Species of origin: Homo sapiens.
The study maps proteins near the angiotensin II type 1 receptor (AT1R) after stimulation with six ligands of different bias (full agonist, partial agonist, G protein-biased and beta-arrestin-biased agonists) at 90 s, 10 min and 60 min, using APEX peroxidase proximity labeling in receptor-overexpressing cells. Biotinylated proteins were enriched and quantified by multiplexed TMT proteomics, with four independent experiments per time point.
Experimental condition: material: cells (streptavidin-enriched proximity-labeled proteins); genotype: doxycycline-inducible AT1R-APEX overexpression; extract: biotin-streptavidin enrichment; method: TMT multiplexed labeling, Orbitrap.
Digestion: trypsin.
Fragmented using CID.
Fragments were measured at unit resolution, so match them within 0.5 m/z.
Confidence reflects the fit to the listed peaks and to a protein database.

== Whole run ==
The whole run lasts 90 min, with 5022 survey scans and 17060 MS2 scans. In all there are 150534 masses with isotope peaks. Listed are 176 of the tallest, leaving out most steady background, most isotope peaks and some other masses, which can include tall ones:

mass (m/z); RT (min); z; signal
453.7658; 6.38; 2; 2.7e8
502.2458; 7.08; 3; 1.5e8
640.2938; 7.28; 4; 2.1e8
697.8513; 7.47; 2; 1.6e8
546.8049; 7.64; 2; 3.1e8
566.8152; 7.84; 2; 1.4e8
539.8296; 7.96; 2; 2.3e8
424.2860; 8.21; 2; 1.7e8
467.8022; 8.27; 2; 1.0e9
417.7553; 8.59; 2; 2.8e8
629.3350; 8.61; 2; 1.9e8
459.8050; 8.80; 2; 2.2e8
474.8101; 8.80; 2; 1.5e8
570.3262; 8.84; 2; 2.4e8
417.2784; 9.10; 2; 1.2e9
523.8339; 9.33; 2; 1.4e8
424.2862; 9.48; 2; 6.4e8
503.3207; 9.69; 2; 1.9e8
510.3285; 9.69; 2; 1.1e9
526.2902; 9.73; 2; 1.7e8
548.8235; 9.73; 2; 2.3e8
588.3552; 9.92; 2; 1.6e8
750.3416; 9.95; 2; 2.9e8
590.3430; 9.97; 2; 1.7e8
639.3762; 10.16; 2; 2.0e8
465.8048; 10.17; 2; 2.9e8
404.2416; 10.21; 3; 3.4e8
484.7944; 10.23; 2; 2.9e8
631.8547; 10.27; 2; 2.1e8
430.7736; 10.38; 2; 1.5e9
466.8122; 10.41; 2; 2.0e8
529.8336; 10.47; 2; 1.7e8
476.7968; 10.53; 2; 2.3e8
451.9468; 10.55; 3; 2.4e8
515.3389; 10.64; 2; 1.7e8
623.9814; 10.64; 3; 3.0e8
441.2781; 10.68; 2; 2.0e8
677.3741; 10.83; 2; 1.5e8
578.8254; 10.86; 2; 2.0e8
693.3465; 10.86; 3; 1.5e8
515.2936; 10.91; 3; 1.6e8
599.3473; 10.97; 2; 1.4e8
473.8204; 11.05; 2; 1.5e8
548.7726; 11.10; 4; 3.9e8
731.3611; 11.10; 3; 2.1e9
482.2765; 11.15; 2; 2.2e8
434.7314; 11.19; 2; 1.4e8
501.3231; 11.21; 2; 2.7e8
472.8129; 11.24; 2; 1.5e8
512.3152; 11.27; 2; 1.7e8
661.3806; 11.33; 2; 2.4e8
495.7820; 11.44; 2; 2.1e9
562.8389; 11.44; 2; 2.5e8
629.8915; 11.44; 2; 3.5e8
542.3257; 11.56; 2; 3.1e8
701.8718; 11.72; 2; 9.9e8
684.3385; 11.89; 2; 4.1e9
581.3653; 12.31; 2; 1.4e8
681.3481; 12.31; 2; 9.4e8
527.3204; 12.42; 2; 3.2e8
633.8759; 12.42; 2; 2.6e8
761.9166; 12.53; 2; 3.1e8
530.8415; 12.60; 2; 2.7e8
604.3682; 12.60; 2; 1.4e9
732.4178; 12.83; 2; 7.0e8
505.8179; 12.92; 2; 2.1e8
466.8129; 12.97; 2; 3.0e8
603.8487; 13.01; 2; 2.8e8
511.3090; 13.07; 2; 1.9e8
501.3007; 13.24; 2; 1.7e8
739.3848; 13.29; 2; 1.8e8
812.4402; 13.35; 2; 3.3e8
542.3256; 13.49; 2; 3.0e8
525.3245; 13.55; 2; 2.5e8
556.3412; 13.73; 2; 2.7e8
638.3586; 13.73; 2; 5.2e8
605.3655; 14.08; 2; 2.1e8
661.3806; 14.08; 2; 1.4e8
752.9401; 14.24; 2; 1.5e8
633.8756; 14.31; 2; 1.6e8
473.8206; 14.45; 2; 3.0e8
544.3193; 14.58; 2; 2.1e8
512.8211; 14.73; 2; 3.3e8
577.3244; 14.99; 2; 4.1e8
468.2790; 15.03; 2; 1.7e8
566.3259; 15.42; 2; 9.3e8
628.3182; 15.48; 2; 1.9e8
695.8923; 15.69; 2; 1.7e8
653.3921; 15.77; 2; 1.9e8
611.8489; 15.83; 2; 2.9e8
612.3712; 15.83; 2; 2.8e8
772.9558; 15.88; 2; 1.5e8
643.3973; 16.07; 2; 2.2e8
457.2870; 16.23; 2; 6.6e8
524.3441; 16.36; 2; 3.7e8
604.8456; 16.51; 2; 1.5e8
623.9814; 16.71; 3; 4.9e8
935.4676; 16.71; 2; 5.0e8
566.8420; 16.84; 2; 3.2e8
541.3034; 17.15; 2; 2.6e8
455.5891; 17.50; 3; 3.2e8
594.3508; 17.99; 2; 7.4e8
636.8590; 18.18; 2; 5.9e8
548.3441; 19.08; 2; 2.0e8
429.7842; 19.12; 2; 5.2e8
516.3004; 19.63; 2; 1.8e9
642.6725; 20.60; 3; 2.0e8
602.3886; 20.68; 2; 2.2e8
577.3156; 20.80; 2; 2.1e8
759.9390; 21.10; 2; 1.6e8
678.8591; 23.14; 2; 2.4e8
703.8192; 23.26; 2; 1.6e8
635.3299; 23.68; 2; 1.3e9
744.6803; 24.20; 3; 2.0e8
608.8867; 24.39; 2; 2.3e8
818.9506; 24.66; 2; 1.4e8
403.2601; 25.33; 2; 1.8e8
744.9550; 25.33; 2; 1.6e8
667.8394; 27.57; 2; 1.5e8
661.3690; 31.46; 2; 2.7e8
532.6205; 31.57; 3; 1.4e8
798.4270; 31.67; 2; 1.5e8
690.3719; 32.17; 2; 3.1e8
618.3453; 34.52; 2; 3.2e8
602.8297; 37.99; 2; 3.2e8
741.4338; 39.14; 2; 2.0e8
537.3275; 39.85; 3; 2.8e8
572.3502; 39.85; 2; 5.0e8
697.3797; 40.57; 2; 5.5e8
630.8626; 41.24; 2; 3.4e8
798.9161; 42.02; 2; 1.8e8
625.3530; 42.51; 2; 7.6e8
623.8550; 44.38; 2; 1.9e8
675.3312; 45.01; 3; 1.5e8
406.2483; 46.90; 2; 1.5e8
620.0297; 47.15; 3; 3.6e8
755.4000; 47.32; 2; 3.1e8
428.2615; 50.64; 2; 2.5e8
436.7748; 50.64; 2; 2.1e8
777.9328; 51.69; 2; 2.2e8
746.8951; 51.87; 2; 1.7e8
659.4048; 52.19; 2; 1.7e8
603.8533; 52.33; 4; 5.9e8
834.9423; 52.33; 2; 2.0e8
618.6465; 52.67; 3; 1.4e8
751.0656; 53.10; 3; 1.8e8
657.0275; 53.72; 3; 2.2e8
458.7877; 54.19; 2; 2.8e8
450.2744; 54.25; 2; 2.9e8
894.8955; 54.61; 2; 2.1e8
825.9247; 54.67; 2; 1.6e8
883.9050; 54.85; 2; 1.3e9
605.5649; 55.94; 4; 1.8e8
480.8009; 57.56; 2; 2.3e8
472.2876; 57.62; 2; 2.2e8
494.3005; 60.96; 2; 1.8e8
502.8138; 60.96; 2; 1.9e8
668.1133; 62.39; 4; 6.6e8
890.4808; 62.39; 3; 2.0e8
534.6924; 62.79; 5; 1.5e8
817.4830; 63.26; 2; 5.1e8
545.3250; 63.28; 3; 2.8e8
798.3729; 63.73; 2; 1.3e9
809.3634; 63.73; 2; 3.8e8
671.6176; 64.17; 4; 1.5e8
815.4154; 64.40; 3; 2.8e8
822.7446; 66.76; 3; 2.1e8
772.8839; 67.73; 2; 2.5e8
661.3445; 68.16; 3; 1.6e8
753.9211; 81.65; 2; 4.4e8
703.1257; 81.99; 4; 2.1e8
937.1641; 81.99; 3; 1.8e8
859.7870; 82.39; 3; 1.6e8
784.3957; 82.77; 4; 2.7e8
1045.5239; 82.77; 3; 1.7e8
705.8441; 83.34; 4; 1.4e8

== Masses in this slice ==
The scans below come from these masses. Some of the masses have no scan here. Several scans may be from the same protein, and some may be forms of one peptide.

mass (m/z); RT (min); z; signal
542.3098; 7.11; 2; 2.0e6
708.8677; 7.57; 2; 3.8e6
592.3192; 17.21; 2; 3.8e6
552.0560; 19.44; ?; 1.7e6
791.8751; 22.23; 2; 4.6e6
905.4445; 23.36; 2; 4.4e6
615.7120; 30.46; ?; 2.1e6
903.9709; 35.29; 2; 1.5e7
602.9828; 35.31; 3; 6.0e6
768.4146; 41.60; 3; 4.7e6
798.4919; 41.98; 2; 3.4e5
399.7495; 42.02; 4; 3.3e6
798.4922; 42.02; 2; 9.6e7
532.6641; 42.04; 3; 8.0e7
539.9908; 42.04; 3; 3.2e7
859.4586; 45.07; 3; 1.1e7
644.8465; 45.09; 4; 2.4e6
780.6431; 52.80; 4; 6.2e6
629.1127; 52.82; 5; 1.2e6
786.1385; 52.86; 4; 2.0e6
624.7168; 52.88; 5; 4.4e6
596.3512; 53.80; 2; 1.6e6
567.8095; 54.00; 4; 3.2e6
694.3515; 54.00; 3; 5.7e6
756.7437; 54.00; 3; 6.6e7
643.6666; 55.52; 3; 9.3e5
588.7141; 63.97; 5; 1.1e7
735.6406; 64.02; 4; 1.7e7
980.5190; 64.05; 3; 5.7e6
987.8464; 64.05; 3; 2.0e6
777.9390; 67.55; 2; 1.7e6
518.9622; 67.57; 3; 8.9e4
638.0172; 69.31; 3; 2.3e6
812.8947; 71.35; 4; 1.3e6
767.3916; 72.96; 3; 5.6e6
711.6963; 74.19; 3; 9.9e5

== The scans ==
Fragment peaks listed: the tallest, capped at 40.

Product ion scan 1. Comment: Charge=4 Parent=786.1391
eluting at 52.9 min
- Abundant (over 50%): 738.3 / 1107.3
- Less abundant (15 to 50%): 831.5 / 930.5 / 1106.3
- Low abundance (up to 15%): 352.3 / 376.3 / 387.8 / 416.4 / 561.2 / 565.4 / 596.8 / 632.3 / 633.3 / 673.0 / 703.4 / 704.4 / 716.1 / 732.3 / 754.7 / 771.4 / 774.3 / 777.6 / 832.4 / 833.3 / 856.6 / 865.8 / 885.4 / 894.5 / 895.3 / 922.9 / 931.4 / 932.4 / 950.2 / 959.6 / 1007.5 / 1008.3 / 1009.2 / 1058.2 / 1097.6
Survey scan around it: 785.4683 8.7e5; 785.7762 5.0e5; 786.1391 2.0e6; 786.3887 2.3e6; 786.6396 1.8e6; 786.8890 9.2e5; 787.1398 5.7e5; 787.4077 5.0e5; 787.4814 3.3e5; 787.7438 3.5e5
Sequences that fit: {"(+229.16)-SIMAAAGVPVVEGYHGEDQSDQC(+57.02)LK(+229.16) with a sodium ion in place of a proton (+21.982 Da) (unlocalised)": "fairly high, 90%"}
From: Methylcrotonoyl-CoA carboxylase subunit alpha, mitochondrial (MCCC1, Q96RQ3)
Interpreted peaks: [(376.3, "y1"), (416.4, "b7++"), (561.2, "b3"), (565.4, "y7++"), (703.4, "b5"), (704.4, "b5 M+1"), (716.1, "y10++"), (738.3, "y17+++"), (774.3, "b6"), (831.5, "b7"), (832.4, "b7 M+1"), (856.6, "b15++"), (865.8, "y12++"), (894.5, "y13++"), (930.5, "b8"), (931.4, "b8 M+1"), (1008.3, "y15++"), (1058.2, "y16++"), (1106.3, "y17++ or b20-NH3++")]

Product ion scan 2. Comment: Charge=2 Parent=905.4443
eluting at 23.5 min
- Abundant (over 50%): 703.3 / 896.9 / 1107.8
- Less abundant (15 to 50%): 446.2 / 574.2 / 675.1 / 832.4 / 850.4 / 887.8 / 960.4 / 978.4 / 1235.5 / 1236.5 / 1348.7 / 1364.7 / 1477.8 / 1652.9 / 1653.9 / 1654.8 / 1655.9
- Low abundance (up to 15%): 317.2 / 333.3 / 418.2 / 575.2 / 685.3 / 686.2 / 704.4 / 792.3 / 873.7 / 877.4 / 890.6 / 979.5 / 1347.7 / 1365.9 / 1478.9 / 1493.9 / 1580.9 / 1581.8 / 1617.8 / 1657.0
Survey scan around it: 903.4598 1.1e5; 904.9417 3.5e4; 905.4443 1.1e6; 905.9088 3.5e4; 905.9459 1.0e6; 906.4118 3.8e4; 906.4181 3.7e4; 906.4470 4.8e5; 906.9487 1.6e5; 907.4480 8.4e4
Sequences that fit: {"(+229.16)-SEQEFQEQLESAR": "high, 99%"}
From: Methylcrotonoyl-CoA carboxylase subunit alpha, mitochondrial (MCCC1, Q96RQ3)
Interpreted peaks: [(317.2, "b1"), (333.3, "y3"), (418.2, "a2"), (446.2, "b2"), (574.2, "b3"), (686.2, "b4-NH3 or y6-NH3"), (703.3, "y6 or b4"), (832.4, "y7 or b5-H2O"), (850.4, "b5"), (896.9, "p-H2O++"), (960.4, "y8"), (978.4, "b6"), (979.5, "b6 M+1"), (1107.8, "y9"), (1235.5, "b8"), (1236.5, "y10"), (1347.7, "y11-NH3"), (1348.7, "b9"), (1364.7, "y11"), (1365.9, "y11 M+1"), (1493.9, "y12"), (1617.8, "b12-H2O")]

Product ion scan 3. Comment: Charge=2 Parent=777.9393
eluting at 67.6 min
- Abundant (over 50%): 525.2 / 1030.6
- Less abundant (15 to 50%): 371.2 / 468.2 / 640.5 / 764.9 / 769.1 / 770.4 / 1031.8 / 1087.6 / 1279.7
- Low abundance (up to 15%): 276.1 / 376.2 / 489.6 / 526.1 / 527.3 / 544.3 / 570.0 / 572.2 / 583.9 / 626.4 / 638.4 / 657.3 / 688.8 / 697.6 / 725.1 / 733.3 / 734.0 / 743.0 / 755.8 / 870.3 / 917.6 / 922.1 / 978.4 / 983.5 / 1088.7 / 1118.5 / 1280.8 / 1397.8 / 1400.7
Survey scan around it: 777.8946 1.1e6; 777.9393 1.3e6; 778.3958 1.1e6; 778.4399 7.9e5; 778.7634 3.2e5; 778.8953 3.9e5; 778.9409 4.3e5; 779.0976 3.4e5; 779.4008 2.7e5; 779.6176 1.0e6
Sequences that fit: {"(+229.16)-QEGIIFIGPPPSA": "high, 99%"}
From: Methylcrotonoyl-CoA carboxylase subunit alpha, mitochondrial (MCCC1, Q96RQ3)
Interpreted peaks: [(371.2, "y4"), (468.2, "y5"), (525.2, "y6"), (526.1, "y6 M+1"), (544.3, "b3"), (638.4, "y7"), (640.5, "b4-NH3"), (657.3, "b4"), (769.1, "p-H2O++"), (770.4, "b5"), (917.6, "b6"), (1030.6, "b7"), (1031.8, "b7 M+1"), (1087.6, "b8"), (1088.7, "b8 M+1")]

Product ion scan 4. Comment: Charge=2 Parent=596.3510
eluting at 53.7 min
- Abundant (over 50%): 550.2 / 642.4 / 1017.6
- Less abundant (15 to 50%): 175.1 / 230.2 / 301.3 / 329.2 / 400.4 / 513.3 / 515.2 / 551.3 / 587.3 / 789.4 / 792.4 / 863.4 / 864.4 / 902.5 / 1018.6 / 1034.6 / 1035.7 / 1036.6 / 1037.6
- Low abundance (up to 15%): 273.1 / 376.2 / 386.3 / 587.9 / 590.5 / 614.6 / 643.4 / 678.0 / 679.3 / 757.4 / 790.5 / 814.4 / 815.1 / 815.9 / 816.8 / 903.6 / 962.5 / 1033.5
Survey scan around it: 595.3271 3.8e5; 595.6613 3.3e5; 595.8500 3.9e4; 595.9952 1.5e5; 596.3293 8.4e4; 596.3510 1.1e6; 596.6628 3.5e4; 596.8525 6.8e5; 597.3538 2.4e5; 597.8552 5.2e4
Sequences that fit: {"(+229.16)-AVLELFDR": "fairly high, 95%"}
From: DDB1- and CUL4-associated factor 1 (DCAF1, Q9Y4B6)
Interpreted peaks: [(175.1, "y1"), (273.1, "a1 or y2-NH3"), (301.3, "b1"), (400.4, "b2"), (513.3, "b3"), (550.2, "y4"), (551.3, "y4 M+1"), (587.3, "p-H2O++"), (642.4, "b4"), (643.4, "b4 M+1"), (679.3, "y5"), (792.4, "y6"), (902.5, "b6"), (903.6, "b6 M+1"), (1017.6, "b7"), (1018.6, "b7 M+1")]

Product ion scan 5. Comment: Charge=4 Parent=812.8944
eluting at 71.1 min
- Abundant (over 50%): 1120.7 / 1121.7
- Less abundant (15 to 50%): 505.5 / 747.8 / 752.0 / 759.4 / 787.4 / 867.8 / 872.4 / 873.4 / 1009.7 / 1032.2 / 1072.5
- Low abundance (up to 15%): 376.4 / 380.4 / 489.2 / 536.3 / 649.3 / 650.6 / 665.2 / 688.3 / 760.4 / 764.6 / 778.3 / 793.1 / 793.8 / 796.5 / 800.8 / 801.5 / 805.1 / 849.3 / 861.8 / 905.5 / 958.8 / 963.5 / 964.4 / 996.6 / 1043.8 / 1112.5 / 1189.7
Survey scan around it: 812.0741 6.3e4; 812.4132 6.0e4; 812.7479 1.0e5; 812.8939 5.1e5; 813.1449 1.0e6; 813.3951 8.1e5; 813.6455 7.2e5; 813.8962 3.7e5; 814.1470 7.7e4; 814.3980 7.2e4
Sequences that fit: {"(+229.16)-TSAAQAIHPGC(+57.02)GFLSENMEFAELC(+57.02)K(+229.16) plus a sodium ion in place of a proton (+21.982 Da), site not determined": "fairly high, 90%"}
From: Methylcrotonoyl-CoA carboxylase subunit alpha, mitochondrial (MCCC1, Q96RQ3)
Interpreted peaks: [(376.4, "y1"), (489.2, "b3"), (505.5, "b8++"), (536.3, "y2"), (649.3, "y3"), (688.3, "b5"), (759.4, "b6"), (760.4, "b6 M+1"), (764.6, "b13++"), (778.3, "y4"), (793.1, "y18+++"), (805.1, "y11++"), (849.3, "y5"), (861.8, "y12++"), (872.4, "b7"), (873.4, "b7 M+1"), (963.5, "y14++"), (996.6, "y6"), (1009.7, "b8"), (1043.8, "y15++"), (1120.7, "y17++")]

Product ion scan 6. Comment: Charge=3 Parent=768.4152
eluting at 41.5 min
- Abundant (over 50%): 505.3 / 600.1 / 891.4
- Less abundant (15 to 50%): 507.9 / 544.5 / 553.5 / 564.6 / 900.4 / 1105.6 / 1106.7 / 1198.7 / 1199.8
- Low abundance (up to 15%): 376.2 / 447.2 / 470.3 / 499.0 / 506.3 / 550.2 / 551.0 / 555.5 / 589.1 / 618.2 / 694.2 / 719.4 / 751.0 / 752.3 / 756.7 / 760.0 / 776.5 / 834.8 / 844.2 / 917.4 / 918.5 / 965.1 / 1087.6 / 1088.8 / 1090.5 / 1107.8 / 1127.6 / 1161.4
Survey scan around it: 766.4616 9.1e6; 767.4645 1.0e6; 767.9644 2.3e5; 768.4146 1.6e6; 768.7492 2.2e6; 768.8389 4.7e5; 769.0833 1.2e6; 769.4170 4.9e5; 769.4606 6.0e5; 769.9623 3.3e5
Sequences that fit: {"(+229.16)-SQETQGGPLAPMTGTIEK(+229.16)": "high, 99%"}
From: Methylcrotonoyl-CoA carboxylase subunit alpha, mitochondrial (MCCC1, Q96RQ3)
Interpreted peaks: [(376.2, "y1"), (505.3, "y2"), (506.3, "y2 M+1"), (507.9, "b8++"), (553.5, "y8++"), (555.5, "b9-H2O++"), (564.6, "b9++"), (589.1, "y9++"), (600.1, "b10++"), (618.2, "y3"), (719.4, "y4"), (751.0, "y13++"), (776.5, "y5"), (891.4, "b16-H2O++"), (900.4, "b7-NH3 or b16++"), (917.4, "b7"), (918.5, "b7 M+1"), (1087.6, "y8-H2O"), (1105.6, "y8"), (1106.7, "y8 M+1"), (1127.6, "b9"), (1198.7, "b10")]

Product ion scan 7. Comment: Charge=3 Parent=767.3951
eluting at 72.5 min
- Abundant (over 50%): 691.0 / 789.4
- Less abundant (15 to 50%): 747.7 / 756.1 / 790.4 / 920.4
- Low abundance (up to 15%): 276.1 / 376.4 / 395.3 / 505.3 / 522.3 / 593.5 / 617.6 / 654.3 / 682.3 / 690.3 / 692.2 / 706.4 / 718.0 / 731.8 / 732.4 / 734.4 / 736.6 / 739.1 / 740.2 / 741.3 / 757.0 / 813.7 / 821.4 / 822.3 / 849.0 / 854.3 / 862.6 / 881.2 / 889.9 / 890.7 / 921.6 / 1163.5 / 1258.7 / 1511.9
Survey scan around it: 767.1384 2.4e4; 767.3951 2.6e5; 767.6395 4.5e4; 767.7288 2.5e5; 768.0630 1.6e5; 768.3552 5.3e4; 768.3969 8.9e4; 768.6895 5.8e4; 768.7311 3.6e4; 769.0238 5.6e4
Sequences that fit: {"(+229.16)-IYAEDPSNNFMPVAGPLVH": "fairly high, 90%"}
From: Methylcrotonoyl-CoA carboxylase subunit alpha, mitochondrial (MCCC1, Q96RQ3)
Interpreted peaks: [(395.3, "y8++"), (522.3, "y5"), (593.5, "y6"), (617.6, "b9++"), (691.0, "b10++"), (706.4, "b4"), (740.2, "y14++"), (747.7, "b11-H2O++"), (756.1, "b11++"), (789.4, "y8"), (790.4, "y8 M+1"), (821.4, "b5"), (822.3, "b5 M+1"), (862.6, "y16++"), (889.9, "b14++"), (920.4, "y9"), (921.6, "y9 M+1"), (1511.9, "b11")]

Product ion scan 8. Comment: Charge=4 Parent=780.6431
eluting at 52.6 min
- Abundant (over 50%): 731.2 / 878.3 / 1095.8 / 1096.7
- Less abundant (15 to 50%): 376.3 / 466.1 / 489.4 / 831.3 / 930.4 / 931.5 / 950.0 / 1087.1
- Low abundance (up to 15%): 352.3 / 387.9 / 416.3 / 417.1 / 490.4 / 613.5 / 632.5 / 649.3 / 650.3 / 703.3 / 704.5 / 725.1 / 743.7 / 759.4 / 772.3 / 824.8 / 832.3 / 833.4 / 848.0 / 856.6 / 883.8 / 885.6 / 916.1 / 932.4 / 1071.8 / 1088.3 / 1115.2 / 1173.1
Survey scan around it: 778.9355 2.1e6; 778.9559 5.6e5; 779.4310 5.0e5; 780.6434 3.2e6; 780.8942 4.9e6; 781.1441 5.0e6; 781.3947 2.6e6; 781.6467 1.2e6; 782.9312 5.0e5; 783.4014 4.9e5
Compared with scan 1, the neutral mass is about 21.98 Da lighter. The peaks in common include scan 1's b5, b7, b7++, b8, b15++ and y1. Shifted by that mass, divided by the ion's charge: scan 1's y13++ to 883.8, y17+++ to 731.2.
Sequences that fit: {"(+229.16)-SIMAAAGVPVVEGYHGEDQSDQC(+57.02)LK(+229.16)": "fairly high, 90%"}
From: Methylcrotonoyl-CoA carboxylase subunit alpha, mitochondrial (MCCC1, Q96RQ3)
Interpreted peaks: [(352.3, "b5++"), (376.3, "y1"), (387.9, "b6++"), (416.3, "b7++"), (489.4, "y2"), (632.5, "b4 or y14+++"), (649.3, "y3"), (703.3, "b5"), (731.2, "y17+++"), (759.4, "y4-H2O"), (831.3, "b7"), (832.3, "b7 M+1"), (856.6, "b15++"), (883.8, "y13++"), (930.4, "b8"), (931.5, "b8 M+1"), (1095.8, "y17++")]

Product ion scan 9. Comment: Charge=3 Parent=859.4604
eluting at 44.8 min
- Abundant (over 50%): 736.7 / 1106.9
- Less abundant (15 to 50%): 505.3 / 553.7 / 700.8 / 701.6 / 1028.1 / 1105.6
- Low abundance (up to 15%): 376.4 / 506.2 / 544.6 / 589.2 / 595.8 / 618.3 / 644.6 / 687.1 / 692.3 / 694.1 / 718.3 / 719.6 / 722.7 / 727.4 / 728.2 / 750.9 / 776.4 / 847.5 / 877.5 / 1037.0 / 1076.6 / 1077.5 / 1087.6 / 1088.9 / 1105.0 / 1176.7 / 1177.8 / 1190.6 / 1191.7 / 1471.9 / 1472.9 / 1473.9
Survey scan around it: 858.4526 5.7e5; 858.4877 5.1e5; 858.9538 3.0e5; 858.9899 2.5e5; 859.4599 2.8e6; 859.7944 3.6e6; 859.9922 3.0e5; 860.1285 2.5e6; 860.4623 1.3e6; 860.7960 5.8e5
Relative to scan 6, the neutral mass is about 273.14 Da heavier. Shared peaks include scan 6's y1, y2, y3, y4, y8, y8++ and y13++. Moved by the same mass, divided by the ion's charge: that scan's b7 to 1190.6 (b10 here), b8++ to 644.6 (b11++ here), b9++ to 700.8 (b12++ here), b10 to 1471.9 (b13 here), b10++ to 736.7 (b13++ here).
Sequences that fit: {"(+229.16)-SVSSQETQGGPLAPMTGTIEK(+229.16)": "high, 99%"}
From: Methylcrotonoyl-CoA carboxylase subunit alpha, mitochondrial (MCCC1, Q96RQ3)
Interpreted peaks: [(376.4, "y1"), (505.3, "y2"), (506.2, "y2 M+1"), (553.7, "y8++"), (595.8, "b10++"), (618.3, "y3"), (644.6, "b11++"), (692.3, "b12-H2O++ or b12-NH3++"), (694.1, "y11++"), (700.8, "b12++"), (718.3, "b5"), (719.6, "y4"), (722.7, "y12++"), (727.4, "b13-H2O++"), (736.7, "b13++"), (750.9, "y13++"), (847.5, "b6"), (877.5, "y6"), (1076.6, "b8"), (1077.5, "b8 M+1"), (1087.6, "y8-H2O"), (1105.6, "y8"), (1176.7, "y9"), (1190.6, "b10"), (1191.7, "b10 M+1"), (1471.9, "b13"), (1472.9, "b13 M+1")]

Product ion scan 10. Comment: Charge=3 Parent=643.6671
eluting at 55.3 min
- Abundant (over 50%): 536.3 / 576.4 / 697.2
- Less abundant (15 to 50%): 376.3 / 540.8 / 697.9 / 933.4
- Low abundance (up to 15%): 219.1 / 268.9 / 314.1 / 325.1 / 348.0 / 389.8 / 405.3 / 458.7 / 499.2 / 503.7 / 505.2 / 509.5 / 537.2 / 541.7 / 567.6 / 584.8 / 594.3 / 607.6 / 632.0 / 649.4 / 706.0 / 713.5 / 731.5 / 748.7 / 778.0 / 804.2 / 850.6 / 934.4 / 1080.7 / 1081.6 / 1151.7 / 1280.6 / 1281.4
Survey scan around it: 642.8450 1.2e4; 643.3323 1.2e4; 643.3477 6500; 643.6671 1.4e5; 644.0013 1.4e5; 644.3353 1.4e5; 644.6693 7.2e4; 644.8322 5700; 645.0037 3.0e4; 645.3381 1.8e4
Against scan 5, the neutral mass is about 1319.57 Da lighter. The peaks in common include that scan's y1, y2 and y3.
Sequences that fit: {"(+229.16)-LSENMEFAELC(+57.02)K(+229.16)": "high, 99%"}
From: Methylcrotonoyl-CoA carboxylase subunit alpha, mitochondrial (MCCC1, Q96RQ3)
Interpreted peaks: [(268.9, "y2++"), (325.1, "y3++"), (376.3, "y1"), (389.8, "y4++"), (499.2, "y6++"), (536.3, "y2"), (537.2, "y2 M+1"), (540.8, "b7++"), (576.4, "b8++"), (632.0, "b9-H2O++"), (649.4, "y3"), (697.2, "b10++"), (933.4, "b6"), (934.4, "b6 M+1"), (1080.7, "b7"), (1081.6, "b7 M+1"), (1151.7, "b8"), (1280.6, "b9")]

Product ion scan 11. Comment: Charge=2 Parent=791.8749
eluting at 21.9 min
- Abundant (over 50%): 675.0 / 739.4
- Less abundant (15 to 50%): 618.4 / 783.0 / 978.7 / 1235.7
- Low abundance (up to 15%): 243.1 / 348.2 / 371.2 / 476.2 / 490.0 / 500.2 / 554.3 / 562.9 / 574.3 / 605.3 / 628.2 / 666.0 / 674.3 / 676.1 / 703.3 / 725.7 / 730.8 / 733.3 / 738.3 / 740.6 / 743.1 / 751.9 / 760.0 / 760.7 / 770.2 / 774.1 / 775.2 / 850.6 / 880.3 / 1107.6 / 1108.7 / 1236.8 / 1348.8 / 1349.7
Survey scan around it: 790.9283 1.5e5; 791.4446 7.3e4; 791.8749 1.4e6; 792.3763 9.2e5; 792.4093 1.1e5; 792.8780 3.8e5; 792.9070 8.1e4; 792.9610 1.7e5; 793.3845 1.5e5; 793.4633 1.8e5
Compared with scan 2, this peptide measures about 227.14 Da lighter. Recurring here: scan 2's b3, b5, b6, b8 and b9. Moved by the same mass: that scan's y8 to 733.3 (y6 here), y9 to 880.3 (y7 here).
Sequences that fit: {"(+229.16)-SEQEFQEQLES": "high, 99%"}
From: Methylcrotonoyl-CoA carboxylase subunit alpha, mitochondrial (MCCC1, Q96RQ3)
Interpreted peaks: [(348.2, "y3"), (476.2, "y4"), (574.3, "b3"), (605.3, "y5"), (703.3, "b4"), (733.3, "y6"), (783.0, "p-H2O++"), (850.6, "b5"), (880.3, "y7"), (978.7, "b6"), (1107.6, "b7"), (1108.7, "b7 M+1"), (1235.7, "b8"), (1236.8, "b8 M+1"), (1348.8, "b9"), (1349.7, "b9 M+1")]

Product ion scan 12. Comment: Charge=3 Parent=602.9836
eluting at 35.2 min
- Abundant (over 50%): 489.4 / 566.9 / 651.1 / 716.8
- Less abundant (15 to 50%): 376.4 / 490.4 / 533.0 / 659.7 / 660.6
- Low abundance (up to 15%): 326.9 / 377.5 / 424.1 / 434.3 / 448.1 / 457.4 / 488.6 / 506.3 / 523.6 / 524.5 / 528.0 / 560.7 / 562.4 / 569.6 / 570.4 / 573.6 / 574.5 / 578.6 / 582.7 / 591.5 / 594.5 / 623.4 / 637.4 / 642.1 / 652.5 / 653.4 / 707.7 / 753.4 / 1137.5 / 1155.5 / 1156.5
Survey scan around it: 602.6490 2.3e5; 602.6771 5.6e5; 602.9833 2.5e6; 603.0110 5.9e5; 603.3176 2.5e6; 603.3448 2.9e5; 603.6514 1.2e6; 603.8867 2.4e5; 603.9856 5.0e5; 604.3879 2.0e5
Sequences that fit: {"(+229.16)-LYSEGDC(+57.02)TYLK(+229.16)": "high, 99%"}
From: Methylcrotonoyl-CoA carboxylase subunit alpha, mitochondrial (MCCC1, Q96RQ3)
Interpreted peaks: [(326.9, "y3++"), (376.4, "y1"), (377.5, "y1 M+1"), (457.4, "y5++"), (489.4, "y2"), (490.4, "y2 M+1"), (506.3, "b2"), (528.0, "b7++"), (578.6, "b8++"), (651.1, "b9-H2O++ or y9++"), (652.5, "y3"), (653.4, "y3 M+1"), (659.7, "b9++"), (716.8, "b10++"), (753.4, "y4"), (1137.5, "b8-H2O"), (1155.5, "b8"), (1156.5, "b8 M+1")]

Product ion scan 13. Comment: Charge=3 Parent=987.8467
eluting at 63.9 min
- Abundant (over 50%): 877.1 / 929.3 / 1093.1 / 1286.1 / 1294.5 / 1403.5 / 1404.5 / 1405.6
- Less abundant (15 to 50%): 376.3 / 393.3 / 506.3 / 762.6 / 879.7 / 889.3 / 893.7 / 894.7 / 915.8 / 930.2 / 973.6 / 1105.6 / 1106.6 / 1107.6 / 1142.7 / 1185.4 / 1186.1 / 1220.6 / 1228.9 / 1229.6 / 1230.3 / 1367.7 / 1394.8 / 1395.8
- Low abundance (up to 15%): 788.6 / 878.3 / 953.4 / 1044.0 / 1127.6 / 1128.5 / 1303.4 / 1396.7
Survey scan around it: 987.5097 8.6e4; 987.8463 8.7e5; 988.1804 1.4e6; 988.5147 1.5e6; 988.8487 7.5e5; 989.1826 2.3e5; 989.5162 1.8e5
Sequences that fit: {"(+229.16)-YLSSVSSQETQGGPLAPMTGTIEK(+229.16) with a sodium ion in place of a proton (+21.982 Da); the site is not settled": "low, 40%"}
From: Methylcrotonoyl-CoA carboxylase subunit alpha, mitochondrial (MCCC1, Q96RQ3), if the peptide is right
Interpreted peaks: [(376.3, "y1"), (393.3, "b1"), (506.3, "b2"), (788.6, "b13++"), (893.7, "b15++"), (929.3, "b16++"), (953.4, "b7"), (1105.6, "y8"), (1185.4, "y21++"), (1228.9, "y22++"), (1229.6, "b22++")]

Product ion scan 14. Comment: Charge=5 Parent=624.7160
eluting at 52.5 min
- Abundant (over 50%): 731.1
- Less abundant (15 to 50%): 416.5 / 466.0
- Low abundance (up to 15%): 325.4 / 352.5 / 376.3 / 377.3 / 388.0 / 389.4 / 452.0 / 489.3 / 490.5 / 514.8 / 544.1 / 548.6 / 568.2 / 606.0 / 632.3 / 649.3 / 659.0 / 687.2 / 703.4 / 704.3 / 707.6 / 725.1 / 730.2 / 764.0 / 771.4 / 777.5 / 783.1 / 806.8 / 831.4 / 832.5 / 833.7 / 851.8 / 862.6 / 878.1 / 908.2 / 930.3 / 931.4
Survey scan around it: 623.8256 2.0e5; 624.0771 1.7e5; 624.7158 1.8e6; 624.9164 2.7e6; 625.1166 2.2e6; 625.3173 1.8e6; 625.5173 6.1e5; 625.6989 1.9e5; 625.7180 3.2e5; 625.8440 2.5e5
Same neutral mass as scan 8, in a different charge state and at about the same time. Shared peaks include scan 8's b5, b6++, b7, b7++, y1, y2, y3 and y17+++.
Sequences that fit: {"(+229.16)-SIMAAAGVPVVEGYHGEDQSDQC(+57.02)LK(+229.16)": "fairly high, 90%"}
From: Methylcrotonoyl-CoA carboxylase subunit alpha, mitochondrial (MCCC1, Q96RQ3)
Interpreted peaks: [(376.3, "y1"), (377.3, "y1 M+1"), (388.0, "b6++"), (416.5, "b7++"), (466.0, "b8++"), (489.3, "y2"), (490.5, "y2 M+1"), (649.3, "y3"), (703.4, "b5"), (704.3, "b5 M+1"), (731.1, "y17+++"), (777.5, "y4"), (783.1, "y19+++"), (831.4, "b7"), (832.5, "b7 M+1")]

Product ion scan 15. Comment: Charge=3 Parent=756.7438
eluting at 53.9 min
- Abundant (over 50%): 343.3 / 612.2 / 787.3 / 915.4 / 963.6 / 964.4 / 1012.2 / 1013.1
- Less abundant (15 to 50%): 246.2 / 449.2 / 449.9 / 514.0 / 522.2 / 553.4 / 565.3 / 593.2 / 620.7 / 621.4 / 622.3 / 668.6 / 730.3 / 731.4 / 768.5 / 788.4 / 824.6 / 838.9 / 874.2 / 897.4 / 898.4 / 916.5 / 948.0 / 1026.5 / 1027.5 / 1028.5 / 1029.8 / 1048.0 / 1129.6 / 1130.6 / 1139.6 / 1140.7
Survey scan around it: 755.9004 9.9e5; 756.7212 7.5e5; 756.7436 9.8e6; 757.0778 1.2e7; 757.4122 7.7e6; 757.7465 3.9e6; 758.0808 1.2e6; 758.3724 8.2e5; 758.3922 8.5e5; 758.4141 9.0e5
Sequences that fit: {"(+229.16)-IPLSQEEITLQGHAFEAR": "high, 99%"}
From: Methylcrotonoyl-CoA carboxylase subunit alpha, mitochondrial (MCCC1, Q96RQ3)
Interpreted peaks: [(246.2, "y2"), (343.3, "b1"), (449.2, "b6++ or y8-H2O++"), (522.2, "y4"), (553.4, "b3"), (565.3, "y10++"), (593.2, "y5"), (620.7, "b9++"), (668.6, "b10-H2O++"), (730.3, "y6"), (768.5, "b5"), (787.3, "y7"), (788.4, "y7 M+1"), (838.9, "b13++"), (874.2, "b14++"), (897.4, "b6 or y8-H2O"), (898.4, "y8-NH3"), (915.4, "y8"), (963.6, "y17++"), (1012.2, "b16++"), (1026.5, "b7"), (1027.5, "b7 M+1"), (1028.5, "y9"), (1048.0, "b17++"), (1129.6, "y10"), (1139.6, "b8")]

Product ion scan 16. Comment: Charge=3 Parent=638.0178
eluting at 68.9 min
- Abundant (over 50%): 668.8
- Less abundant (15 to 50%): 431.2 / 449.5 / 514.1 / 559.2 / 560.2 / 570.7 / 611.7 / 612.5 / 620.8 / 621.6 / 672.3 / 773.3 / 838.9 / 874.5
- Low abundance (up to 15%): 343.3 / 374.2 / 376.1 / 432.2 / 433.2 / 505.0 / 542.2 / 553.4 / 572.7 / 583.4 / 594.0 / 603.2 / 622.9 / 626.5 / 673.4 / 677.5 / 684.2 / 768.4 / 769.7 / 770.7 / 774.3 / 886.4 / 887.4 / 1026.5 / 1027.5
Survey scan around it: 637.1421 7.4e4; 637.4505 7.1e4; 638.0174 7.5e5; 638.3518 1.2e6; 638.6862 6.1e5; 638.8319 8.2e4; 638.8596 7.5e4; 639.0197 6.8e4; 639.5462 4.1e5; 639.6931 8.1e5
Relative to scan 15, the neutral mass is about 356.18 Da lighter. Recurring here: scan 15's b1, b3, b5, b7, b9++, b13++ and b14++. Moved by the same mass: scan 15's y6 to 374.2 (y3 here), y7 to 431.2 (y4 here), y8 to 559.2 (y5 here), y9 to 672.3 (y6 here), y10 to 773.3 (y7 here).
Sequences that fit: {"(+229.16)-IPLSQEEITLQGHAF": "high, 99%"}
From: Methylcrotonoyl-CoA carboxylase subunit alpha, mitochondrial (MCCC1, Q96RQ3)
Interpreted peaks: [(343.3, "b1"), (374.2, "y3"), (431.2, "y4"), (432.2, "y4 M+1"), (505.0, "b7-H2O++"), (514.1, "b7++"), (542.2, "y5-NH3"), (553.4, "b3"), (559.2, "y5"), (560.2, "y5 M+1"), (570.7, "b8++"), (572.7, "y10++"), (620.8, "b9++"), (672.3, "y6"), (673.4, "y6 M+1"), (677.5, "b10++"), (768.4, "b5"), (769.7, "b12++"), (773.3, "y7"), (774.3, "y7 M+1"), (838.9, "b13++"), (874.5, "b14++"), (886.4, "y8"), (1026.5, "b7"), (1027.5, "b7 M+1")]

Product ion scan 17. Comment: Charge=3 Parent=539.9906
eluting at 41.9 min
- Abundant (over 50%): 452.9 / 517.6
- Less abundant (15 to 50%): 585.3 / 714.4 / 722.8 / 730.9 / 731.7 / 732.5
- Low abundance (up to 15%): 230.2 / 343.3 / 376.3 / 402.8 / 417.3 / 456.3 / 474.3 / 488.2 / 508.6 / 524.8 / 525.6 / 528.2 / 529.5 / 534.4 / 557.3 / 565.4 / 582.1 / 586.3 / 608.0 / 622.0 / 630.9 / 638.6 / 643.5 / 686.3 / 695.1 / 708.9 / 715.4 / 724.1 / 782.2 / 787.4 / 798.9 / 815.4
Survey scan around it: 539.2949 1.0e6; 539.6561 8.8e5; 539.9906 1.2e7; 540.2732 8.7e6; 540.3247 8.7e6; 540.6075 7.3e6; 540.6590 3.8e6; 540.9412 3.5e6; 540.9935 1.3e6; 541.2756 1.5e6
Sequences that fit: unidentified

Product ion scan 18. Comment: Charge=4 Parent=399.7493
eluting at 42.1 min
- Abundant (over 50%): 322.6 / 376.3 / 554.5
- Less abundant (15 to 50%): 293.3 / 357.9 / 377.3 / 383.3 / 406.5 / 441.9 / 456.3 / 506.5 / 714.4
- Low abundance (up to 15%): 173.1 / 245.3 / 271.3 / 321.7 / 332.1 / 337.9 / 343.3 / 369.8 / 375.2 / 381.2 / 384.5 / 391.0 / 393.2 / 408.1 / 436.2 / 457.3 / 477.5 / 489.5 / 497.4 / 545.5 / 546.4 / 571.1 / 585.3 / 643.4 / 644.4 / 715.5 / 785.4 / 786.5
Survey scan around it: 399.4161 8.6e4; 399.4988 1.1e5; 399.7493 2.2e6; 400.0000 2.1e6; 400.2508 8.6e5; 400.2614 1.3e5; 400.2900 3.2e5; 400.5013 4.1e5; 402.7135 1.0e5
Sequences that fit: {"(+229.16)-IIEEAPAPGIK(+229.16)": "high, 99%"}
From: Methylcrotonoyl-CoA carboxylase subunit alpha, mitochondrial (MCCC1, Q96RQ3)
Interpreted peaks: [(245.3, "y2++"), (293.3, "b3++"), (343.3, "b1"), (357.9, "y5++"), (376.3, "y1"), (377.3, "y1 M+1"), (393.2, "b5++"), (406.5, "y6++"), (441.9, "y7++ or b6++"), (456.3, "b2"), (457.3, "b2 M+1"), (477.5, "b7++"), (489.5, "y2"), (497.4, "y8-H2O++"), (506.5, "y8++"), (545.5, "b9-H2O++"), (554.5, "b9++"), (571.1, "y9++"), (585.3, "b3"), (643.4, "y4"), (644.4, "y4 M+1"), (714.4, "y5 or b4"), (785.4, "b5"), (786.5, "b5 M+1")]

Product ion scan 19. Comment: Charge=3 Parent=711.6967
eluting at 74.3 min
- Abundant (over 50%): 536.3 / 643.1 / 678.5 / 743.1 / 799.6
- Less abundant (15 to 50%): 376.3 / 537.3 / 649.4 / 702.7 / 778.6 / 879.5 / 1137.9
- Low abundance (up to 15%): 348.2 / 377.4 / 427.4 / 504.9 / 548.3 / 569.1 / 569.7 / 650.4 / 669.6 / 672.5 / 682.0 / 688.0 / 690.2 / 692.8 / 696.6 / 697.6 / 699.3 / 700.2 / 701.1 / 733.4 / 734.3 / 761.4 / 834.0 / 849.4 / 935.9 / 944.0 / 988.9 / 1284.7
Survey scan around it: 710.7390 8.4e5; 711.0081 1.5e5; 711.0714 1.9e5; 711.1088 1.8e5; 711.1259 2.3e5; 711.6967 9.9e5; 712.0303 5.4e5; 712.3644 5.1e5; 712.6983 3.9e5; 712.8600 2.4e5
Compared with scan 10, the neutral mass is about 204.09 Da heavier. The peaks in common include that scan's y1, y2 and y3. Moved by the same mass, divided by the ion's charge: scan 10's b6 to 1137.9 (b8 here), b7 to 1284.7 (b9 here), b7++ to 643.1 (b9++ here), b8++ to 678.5 (b10++ here), b10++ to 799.6 (b12++ here).
Sequences that fit: {"(+229.16)-GFLSENMEFAELC(+57.02)K(+229.16)": "fairly high, 90%"}
From: Methylcrotonoyl-CoA carboxylase subunit alpha, mitochondrial (MCCC1, Q96RQ3)
Interpreted peaks: [(376.3, "y1"), (377.4, "y1 M+1"), (504.9, "b7++"), (536.3, "y2"), (537.3, "y2 M+1"), (569.1, "b8++"), (643.1, "b9++"), (649.4, "y3"), (650.4, "y3 M+1"), (669.6, "b10-H2O++"), (678.5, "b10++"), (743.1, "b11++"), (761.4, "y4-NH3"), (778.6, "y4"), (799.6, "b12++"), (849.4, "y5"), (879.5, "b13++"), (1137.9, "b8"), (1284.7, "b9")]

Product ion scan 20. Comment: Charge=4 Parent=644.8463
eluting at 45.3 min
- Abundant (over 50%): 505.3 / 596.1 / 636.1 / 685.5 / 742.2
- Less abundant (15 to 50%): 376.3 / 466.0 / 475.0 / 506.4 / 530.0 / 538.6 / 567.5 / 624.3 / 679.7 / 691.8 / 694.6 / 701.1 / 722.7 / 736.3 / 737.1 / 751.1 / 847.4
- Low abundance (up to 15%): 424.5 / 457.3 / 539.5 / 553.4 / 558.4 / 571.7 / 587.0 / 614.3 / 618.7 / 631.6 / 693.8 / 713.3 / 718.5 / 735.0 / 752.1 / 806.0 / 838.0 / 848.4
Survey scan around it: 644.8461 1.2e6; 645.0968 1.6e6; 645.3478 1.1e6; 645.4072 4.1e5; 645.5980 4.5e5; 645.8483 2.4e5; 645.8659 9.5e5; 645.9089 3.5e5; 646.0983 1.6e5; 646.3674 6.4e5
The same neutral mass as scan 9, in a different charge state and at about the same time. Shared peaks include scan 9's b12++, b13++, y1, y2, y8++, y11++, y12++ and y13++.
Sequences that fit: {"(+229.16)-SVSSQETQGGPLAPMTGTIEK(+229.16)": "fairly high, 90%"}
From: Methylcrotonoyl-CoA carboxylase subunit alpha, mitochondrial (MCCC1, Q96RQ3)
Interpreted peaks: [(376.3, "y1"), (505.3, "y2"), (506.4, "y2 M+1"), (553.4, "y8++"), (587.0, "b10-H2O++"), (596.1, "b10++"), (693.8, "y11++"), (701.1, "b12++"), (718.5, "b5"), (722.7, "y12++"), (736.3, "b13++"), (751.1, "y13++"), (806.0, "y14-H2O++"), (847.4, "b6"), (848.4, "b6 M+1")]

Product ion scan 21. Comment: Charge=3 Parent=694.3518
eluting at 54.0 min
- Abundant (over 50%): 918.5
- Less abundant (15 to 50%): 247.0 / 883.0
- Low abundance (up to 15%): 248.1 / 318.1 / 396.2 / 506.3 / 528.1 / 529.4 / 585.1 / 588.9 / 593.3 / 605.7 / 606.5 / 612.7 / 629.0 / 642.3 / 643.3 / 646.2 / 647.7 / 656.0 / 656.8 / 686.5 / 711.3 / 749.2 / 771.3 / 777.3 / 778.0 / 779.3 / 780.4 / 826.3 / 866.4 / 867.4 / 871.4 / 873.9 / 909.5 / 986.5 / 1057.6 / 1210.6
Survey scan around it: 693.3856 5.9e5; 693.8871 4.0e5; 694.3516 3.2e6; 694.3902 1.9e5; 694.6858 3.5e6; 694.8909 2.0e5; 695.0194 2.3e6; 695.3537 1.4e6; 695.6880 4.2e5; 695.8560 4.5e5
Sequences that fit: {"(+229.16)-YLSSVSSQETQGGPLAPM": "fairly high, 90%"}
From: Methylcrotonoyl-CoA carboxylase subunit alpha, mitochondrial (MCCC1, Q96RQ3)
Interpreted peaks: [(247.0, "y2"), (318.1, "y3"), (506.3, "b2"), (593.3, "b3"), (605.7, "b9++"), (642.3, "y7"), (643.3, "y7 M+1"), (656.8, "b10++"), (777.3, "b13++"), (779.3, "b5"), (780.4, "b5 M+1"), (866.4, "b6"), (871.4, "y9"), (918.5, "b16++"), (1210.6, "b9")]

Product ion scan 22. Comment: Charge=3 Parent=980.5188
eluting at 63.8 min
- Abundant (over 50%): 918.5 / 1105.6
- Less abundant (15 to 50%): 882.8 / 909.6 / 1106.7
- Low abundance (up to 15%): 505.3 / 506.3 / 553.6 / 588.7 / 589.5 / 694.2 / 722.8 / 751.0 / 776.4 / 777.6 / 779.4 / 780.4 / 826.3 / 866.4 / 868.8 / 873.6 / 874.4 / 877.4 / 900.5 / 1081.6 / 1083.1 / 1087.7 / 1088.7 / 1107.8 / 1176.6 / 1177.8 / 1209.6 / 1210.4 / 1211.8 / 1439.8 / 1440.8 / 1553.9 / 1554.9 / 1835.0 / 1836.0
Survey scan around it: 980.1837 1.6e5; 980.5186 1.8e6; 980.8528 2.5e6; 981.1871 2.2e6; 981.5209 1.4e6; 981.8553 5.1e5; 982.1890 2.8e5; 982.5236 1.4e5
Compared with scan 9, the neutral mass is about 363.18 Da heavier. Shared peaks include that scan's y2, y6, y8, y8++, y9, y11++ and y13++. Shifted by that mass, divided by the ion's charge: scan 9's b5 to 1081.6 (b8 here), b8 to 1439.8 (b11 here), b10 to 1553.9 (b13 here), b10++ to 777.6 (b13++ here), b12++ to 882.8 (b15++ here).
Sequences that fit: {"(+229.16)-YLSSVSSQETQGGPLAPMTGTIEK(+229.16)": "high, 99%"}
From: Methylcrotonoyl-CoA carboxylase subunit alpha, mitochondrial (MCCC1, Q96RQ3)
Interpreted peaks: [(505.3, "y2"), (506.3, "b2"), (553.6, "y8++"), (588.7, "y9++"), (694.2, "y11++"), (751.0, "y13++"), (776.4, "y5"), (777.6, "b13++"), (779.4, "b5"), (780.4, "b5 M+1"), (866.4, "b6"), (873.6, "b15-H2O++"), (877.4, "y6"), (882.8, "b15++"), (918.5, "b16++"), (1081.6, "b8"), (1105.6, "y8"), (1106.7, "y8 M+1"), (1176.6, "y9"), (1439.8, "b11"), (1553.9, "b13"), (1554.9, "b13 M+1"), (1835.0, "b16")]

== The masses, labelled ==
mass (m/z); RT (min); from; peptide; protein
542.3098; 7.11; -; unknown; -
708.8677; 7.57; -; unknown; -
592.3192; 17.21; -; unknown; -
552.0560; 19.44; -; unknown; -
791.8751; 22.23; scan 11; (+229.16)-SEQEFQEQLES; MCCC1
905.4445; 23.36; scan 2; (+229.16)-SEQEFQEQLESAR; MCCC1
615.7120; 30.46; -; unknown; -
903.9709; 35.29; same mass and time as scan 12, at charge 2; (+229.16)-LYSEGDC(+57.02)TYLK(+229.16); MCCC1
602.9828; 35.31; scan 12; (+229.16)-LYSEGDC(+57.02)TYLK(+229.16); MCCC1
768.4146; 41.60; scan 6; (+229.16)-SQETQGGPLAPMTGTIEK(+229.16); MCCC1
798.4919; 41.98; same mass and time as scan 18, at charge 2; (+229.16)-IIEEAPAPGIK(+229.16); MCCC1
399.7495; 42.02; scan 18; (+229.16)-IIEEAPAPGIK(+229.16); MCCC1
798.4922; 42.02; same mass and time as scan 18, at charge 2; (+229.16)-IIEEAPAPGIK(+229.16); MCCC1
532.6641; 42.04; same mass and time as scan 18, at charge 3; (+229.16)-IIEEAPAPGIK(+229.16); MCCC1
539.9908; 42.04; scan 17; unknown; -
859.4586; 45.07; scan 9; (+229.16)-SVSSQETQGGPLAPMTGTIEK(+229.16); MCCC1
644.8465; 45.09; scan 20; (+229.16)-SVSSQETQGGPLAPMTGTIEK(+229.16); MCCC1
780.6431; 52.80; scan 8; (+229.16)-SIMAAAGVPVVEGYHGEDQSDQC(+57.02)LK(+229.16); MCCC1
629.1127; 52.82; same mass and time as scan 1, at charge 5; (+229.16)-SIMAAAGVPVVEGYHGEDQSDQC(+57.02)LK(+229.16) + a sodium ion in place of a proton (+21.982 Da) (site open); MCCC1
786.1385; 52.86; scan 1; (+229.16)-SIMAAAGVPVVEGYHGEDQSDQC(+57.02)LK(+229.16) and a sodium ion in place of a proton (+21.982 Da), position not fixed by the fragments; MCCC1
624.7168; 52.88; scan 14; (+229.16)-SIMAAAGVPVVEGYHGEDQSDQC(+57.02)LK(+229.16); MCCC1
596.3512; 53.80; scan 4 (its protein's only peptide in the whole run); (+229.16)-AVLELFDR; DCAF1 (rests on one peptide)
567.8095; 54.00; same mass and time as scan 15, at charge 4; (+229.16)-IPLSQEEITLQGHAFEAR; MCCC1
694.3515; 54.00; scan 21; (+229.16)-YLSSVSSQETQGGPLAPM; MCCC1
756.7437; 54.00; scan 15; (+229.16)-IPLSQEEITLQGHAFEAR; MCCC1
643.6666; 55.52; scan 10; (+229.16)-LSENMEFAELC(+57.02)K(+229.16); MCCC1
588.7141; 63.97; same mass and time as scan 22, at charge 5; (+229.16)-YLSSVSSQETQGGPLAPMTGTIEK(+229.16); MCCC1
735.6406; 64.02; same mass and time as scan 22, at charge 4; (+229.16)-YLSSVSSQETQGGPLAPMTGTIEK(+229.16); MCCC1
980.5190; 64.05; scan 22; (+229.16)-YLSSVSSQETQGGPLAPMTGTIEK(+229.16); MCCC1
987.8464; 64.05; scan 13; (+229.16)-YLSSVSSQETQGGPLAPMTGTIEK(+229.16) and a sodium ion in place of a proton (+21.982 Da), position not fixed by the fragments (only a guess); MCCC1, if the peptide is right
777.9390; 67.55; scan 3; (+229.16)-QEGIIFIGPPPSA; MCCC1
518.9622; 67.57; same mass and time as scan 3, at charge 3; (+229.16)-QEGIIFIGPPPSA; MCCC1
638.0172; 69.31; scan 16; (+229.16)-IPLSQEEITLQGHAF; MCCC1
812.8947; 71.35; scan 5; (+229.16)-TSAAQAIHPGC(+57.02)GFLSENMEFAELC(+57.02)K(+229.16) with a sodium ion in place of a proton (+21.982 Da) (unlocalised); MCCC1
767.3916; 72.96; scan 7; (+229.16)-IYAEDPSNNFMPVAGPLVH; MCCC1
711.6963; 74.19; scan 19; (+229.16)-GFLSENMEFAELC(+57.02)K(+229.16); MCCC1

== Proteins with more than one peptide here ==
- Scans 1, 2, 3, 5, 6, 7, 8, 9, 10, 11, 12, 14, 15, 16, 18, 19, 20, 21 and 22: 16 peptides of Methylcrotonoyl-CoA carboxylase subunit alpha, mitochondrial (MCCC1, Q96RQ3). These scans cover residues 119-156, 168-192, 220-232, 285-295, 368-404, 589-599 and 636-659 of its 725 residues. Scan 13 may belong here too.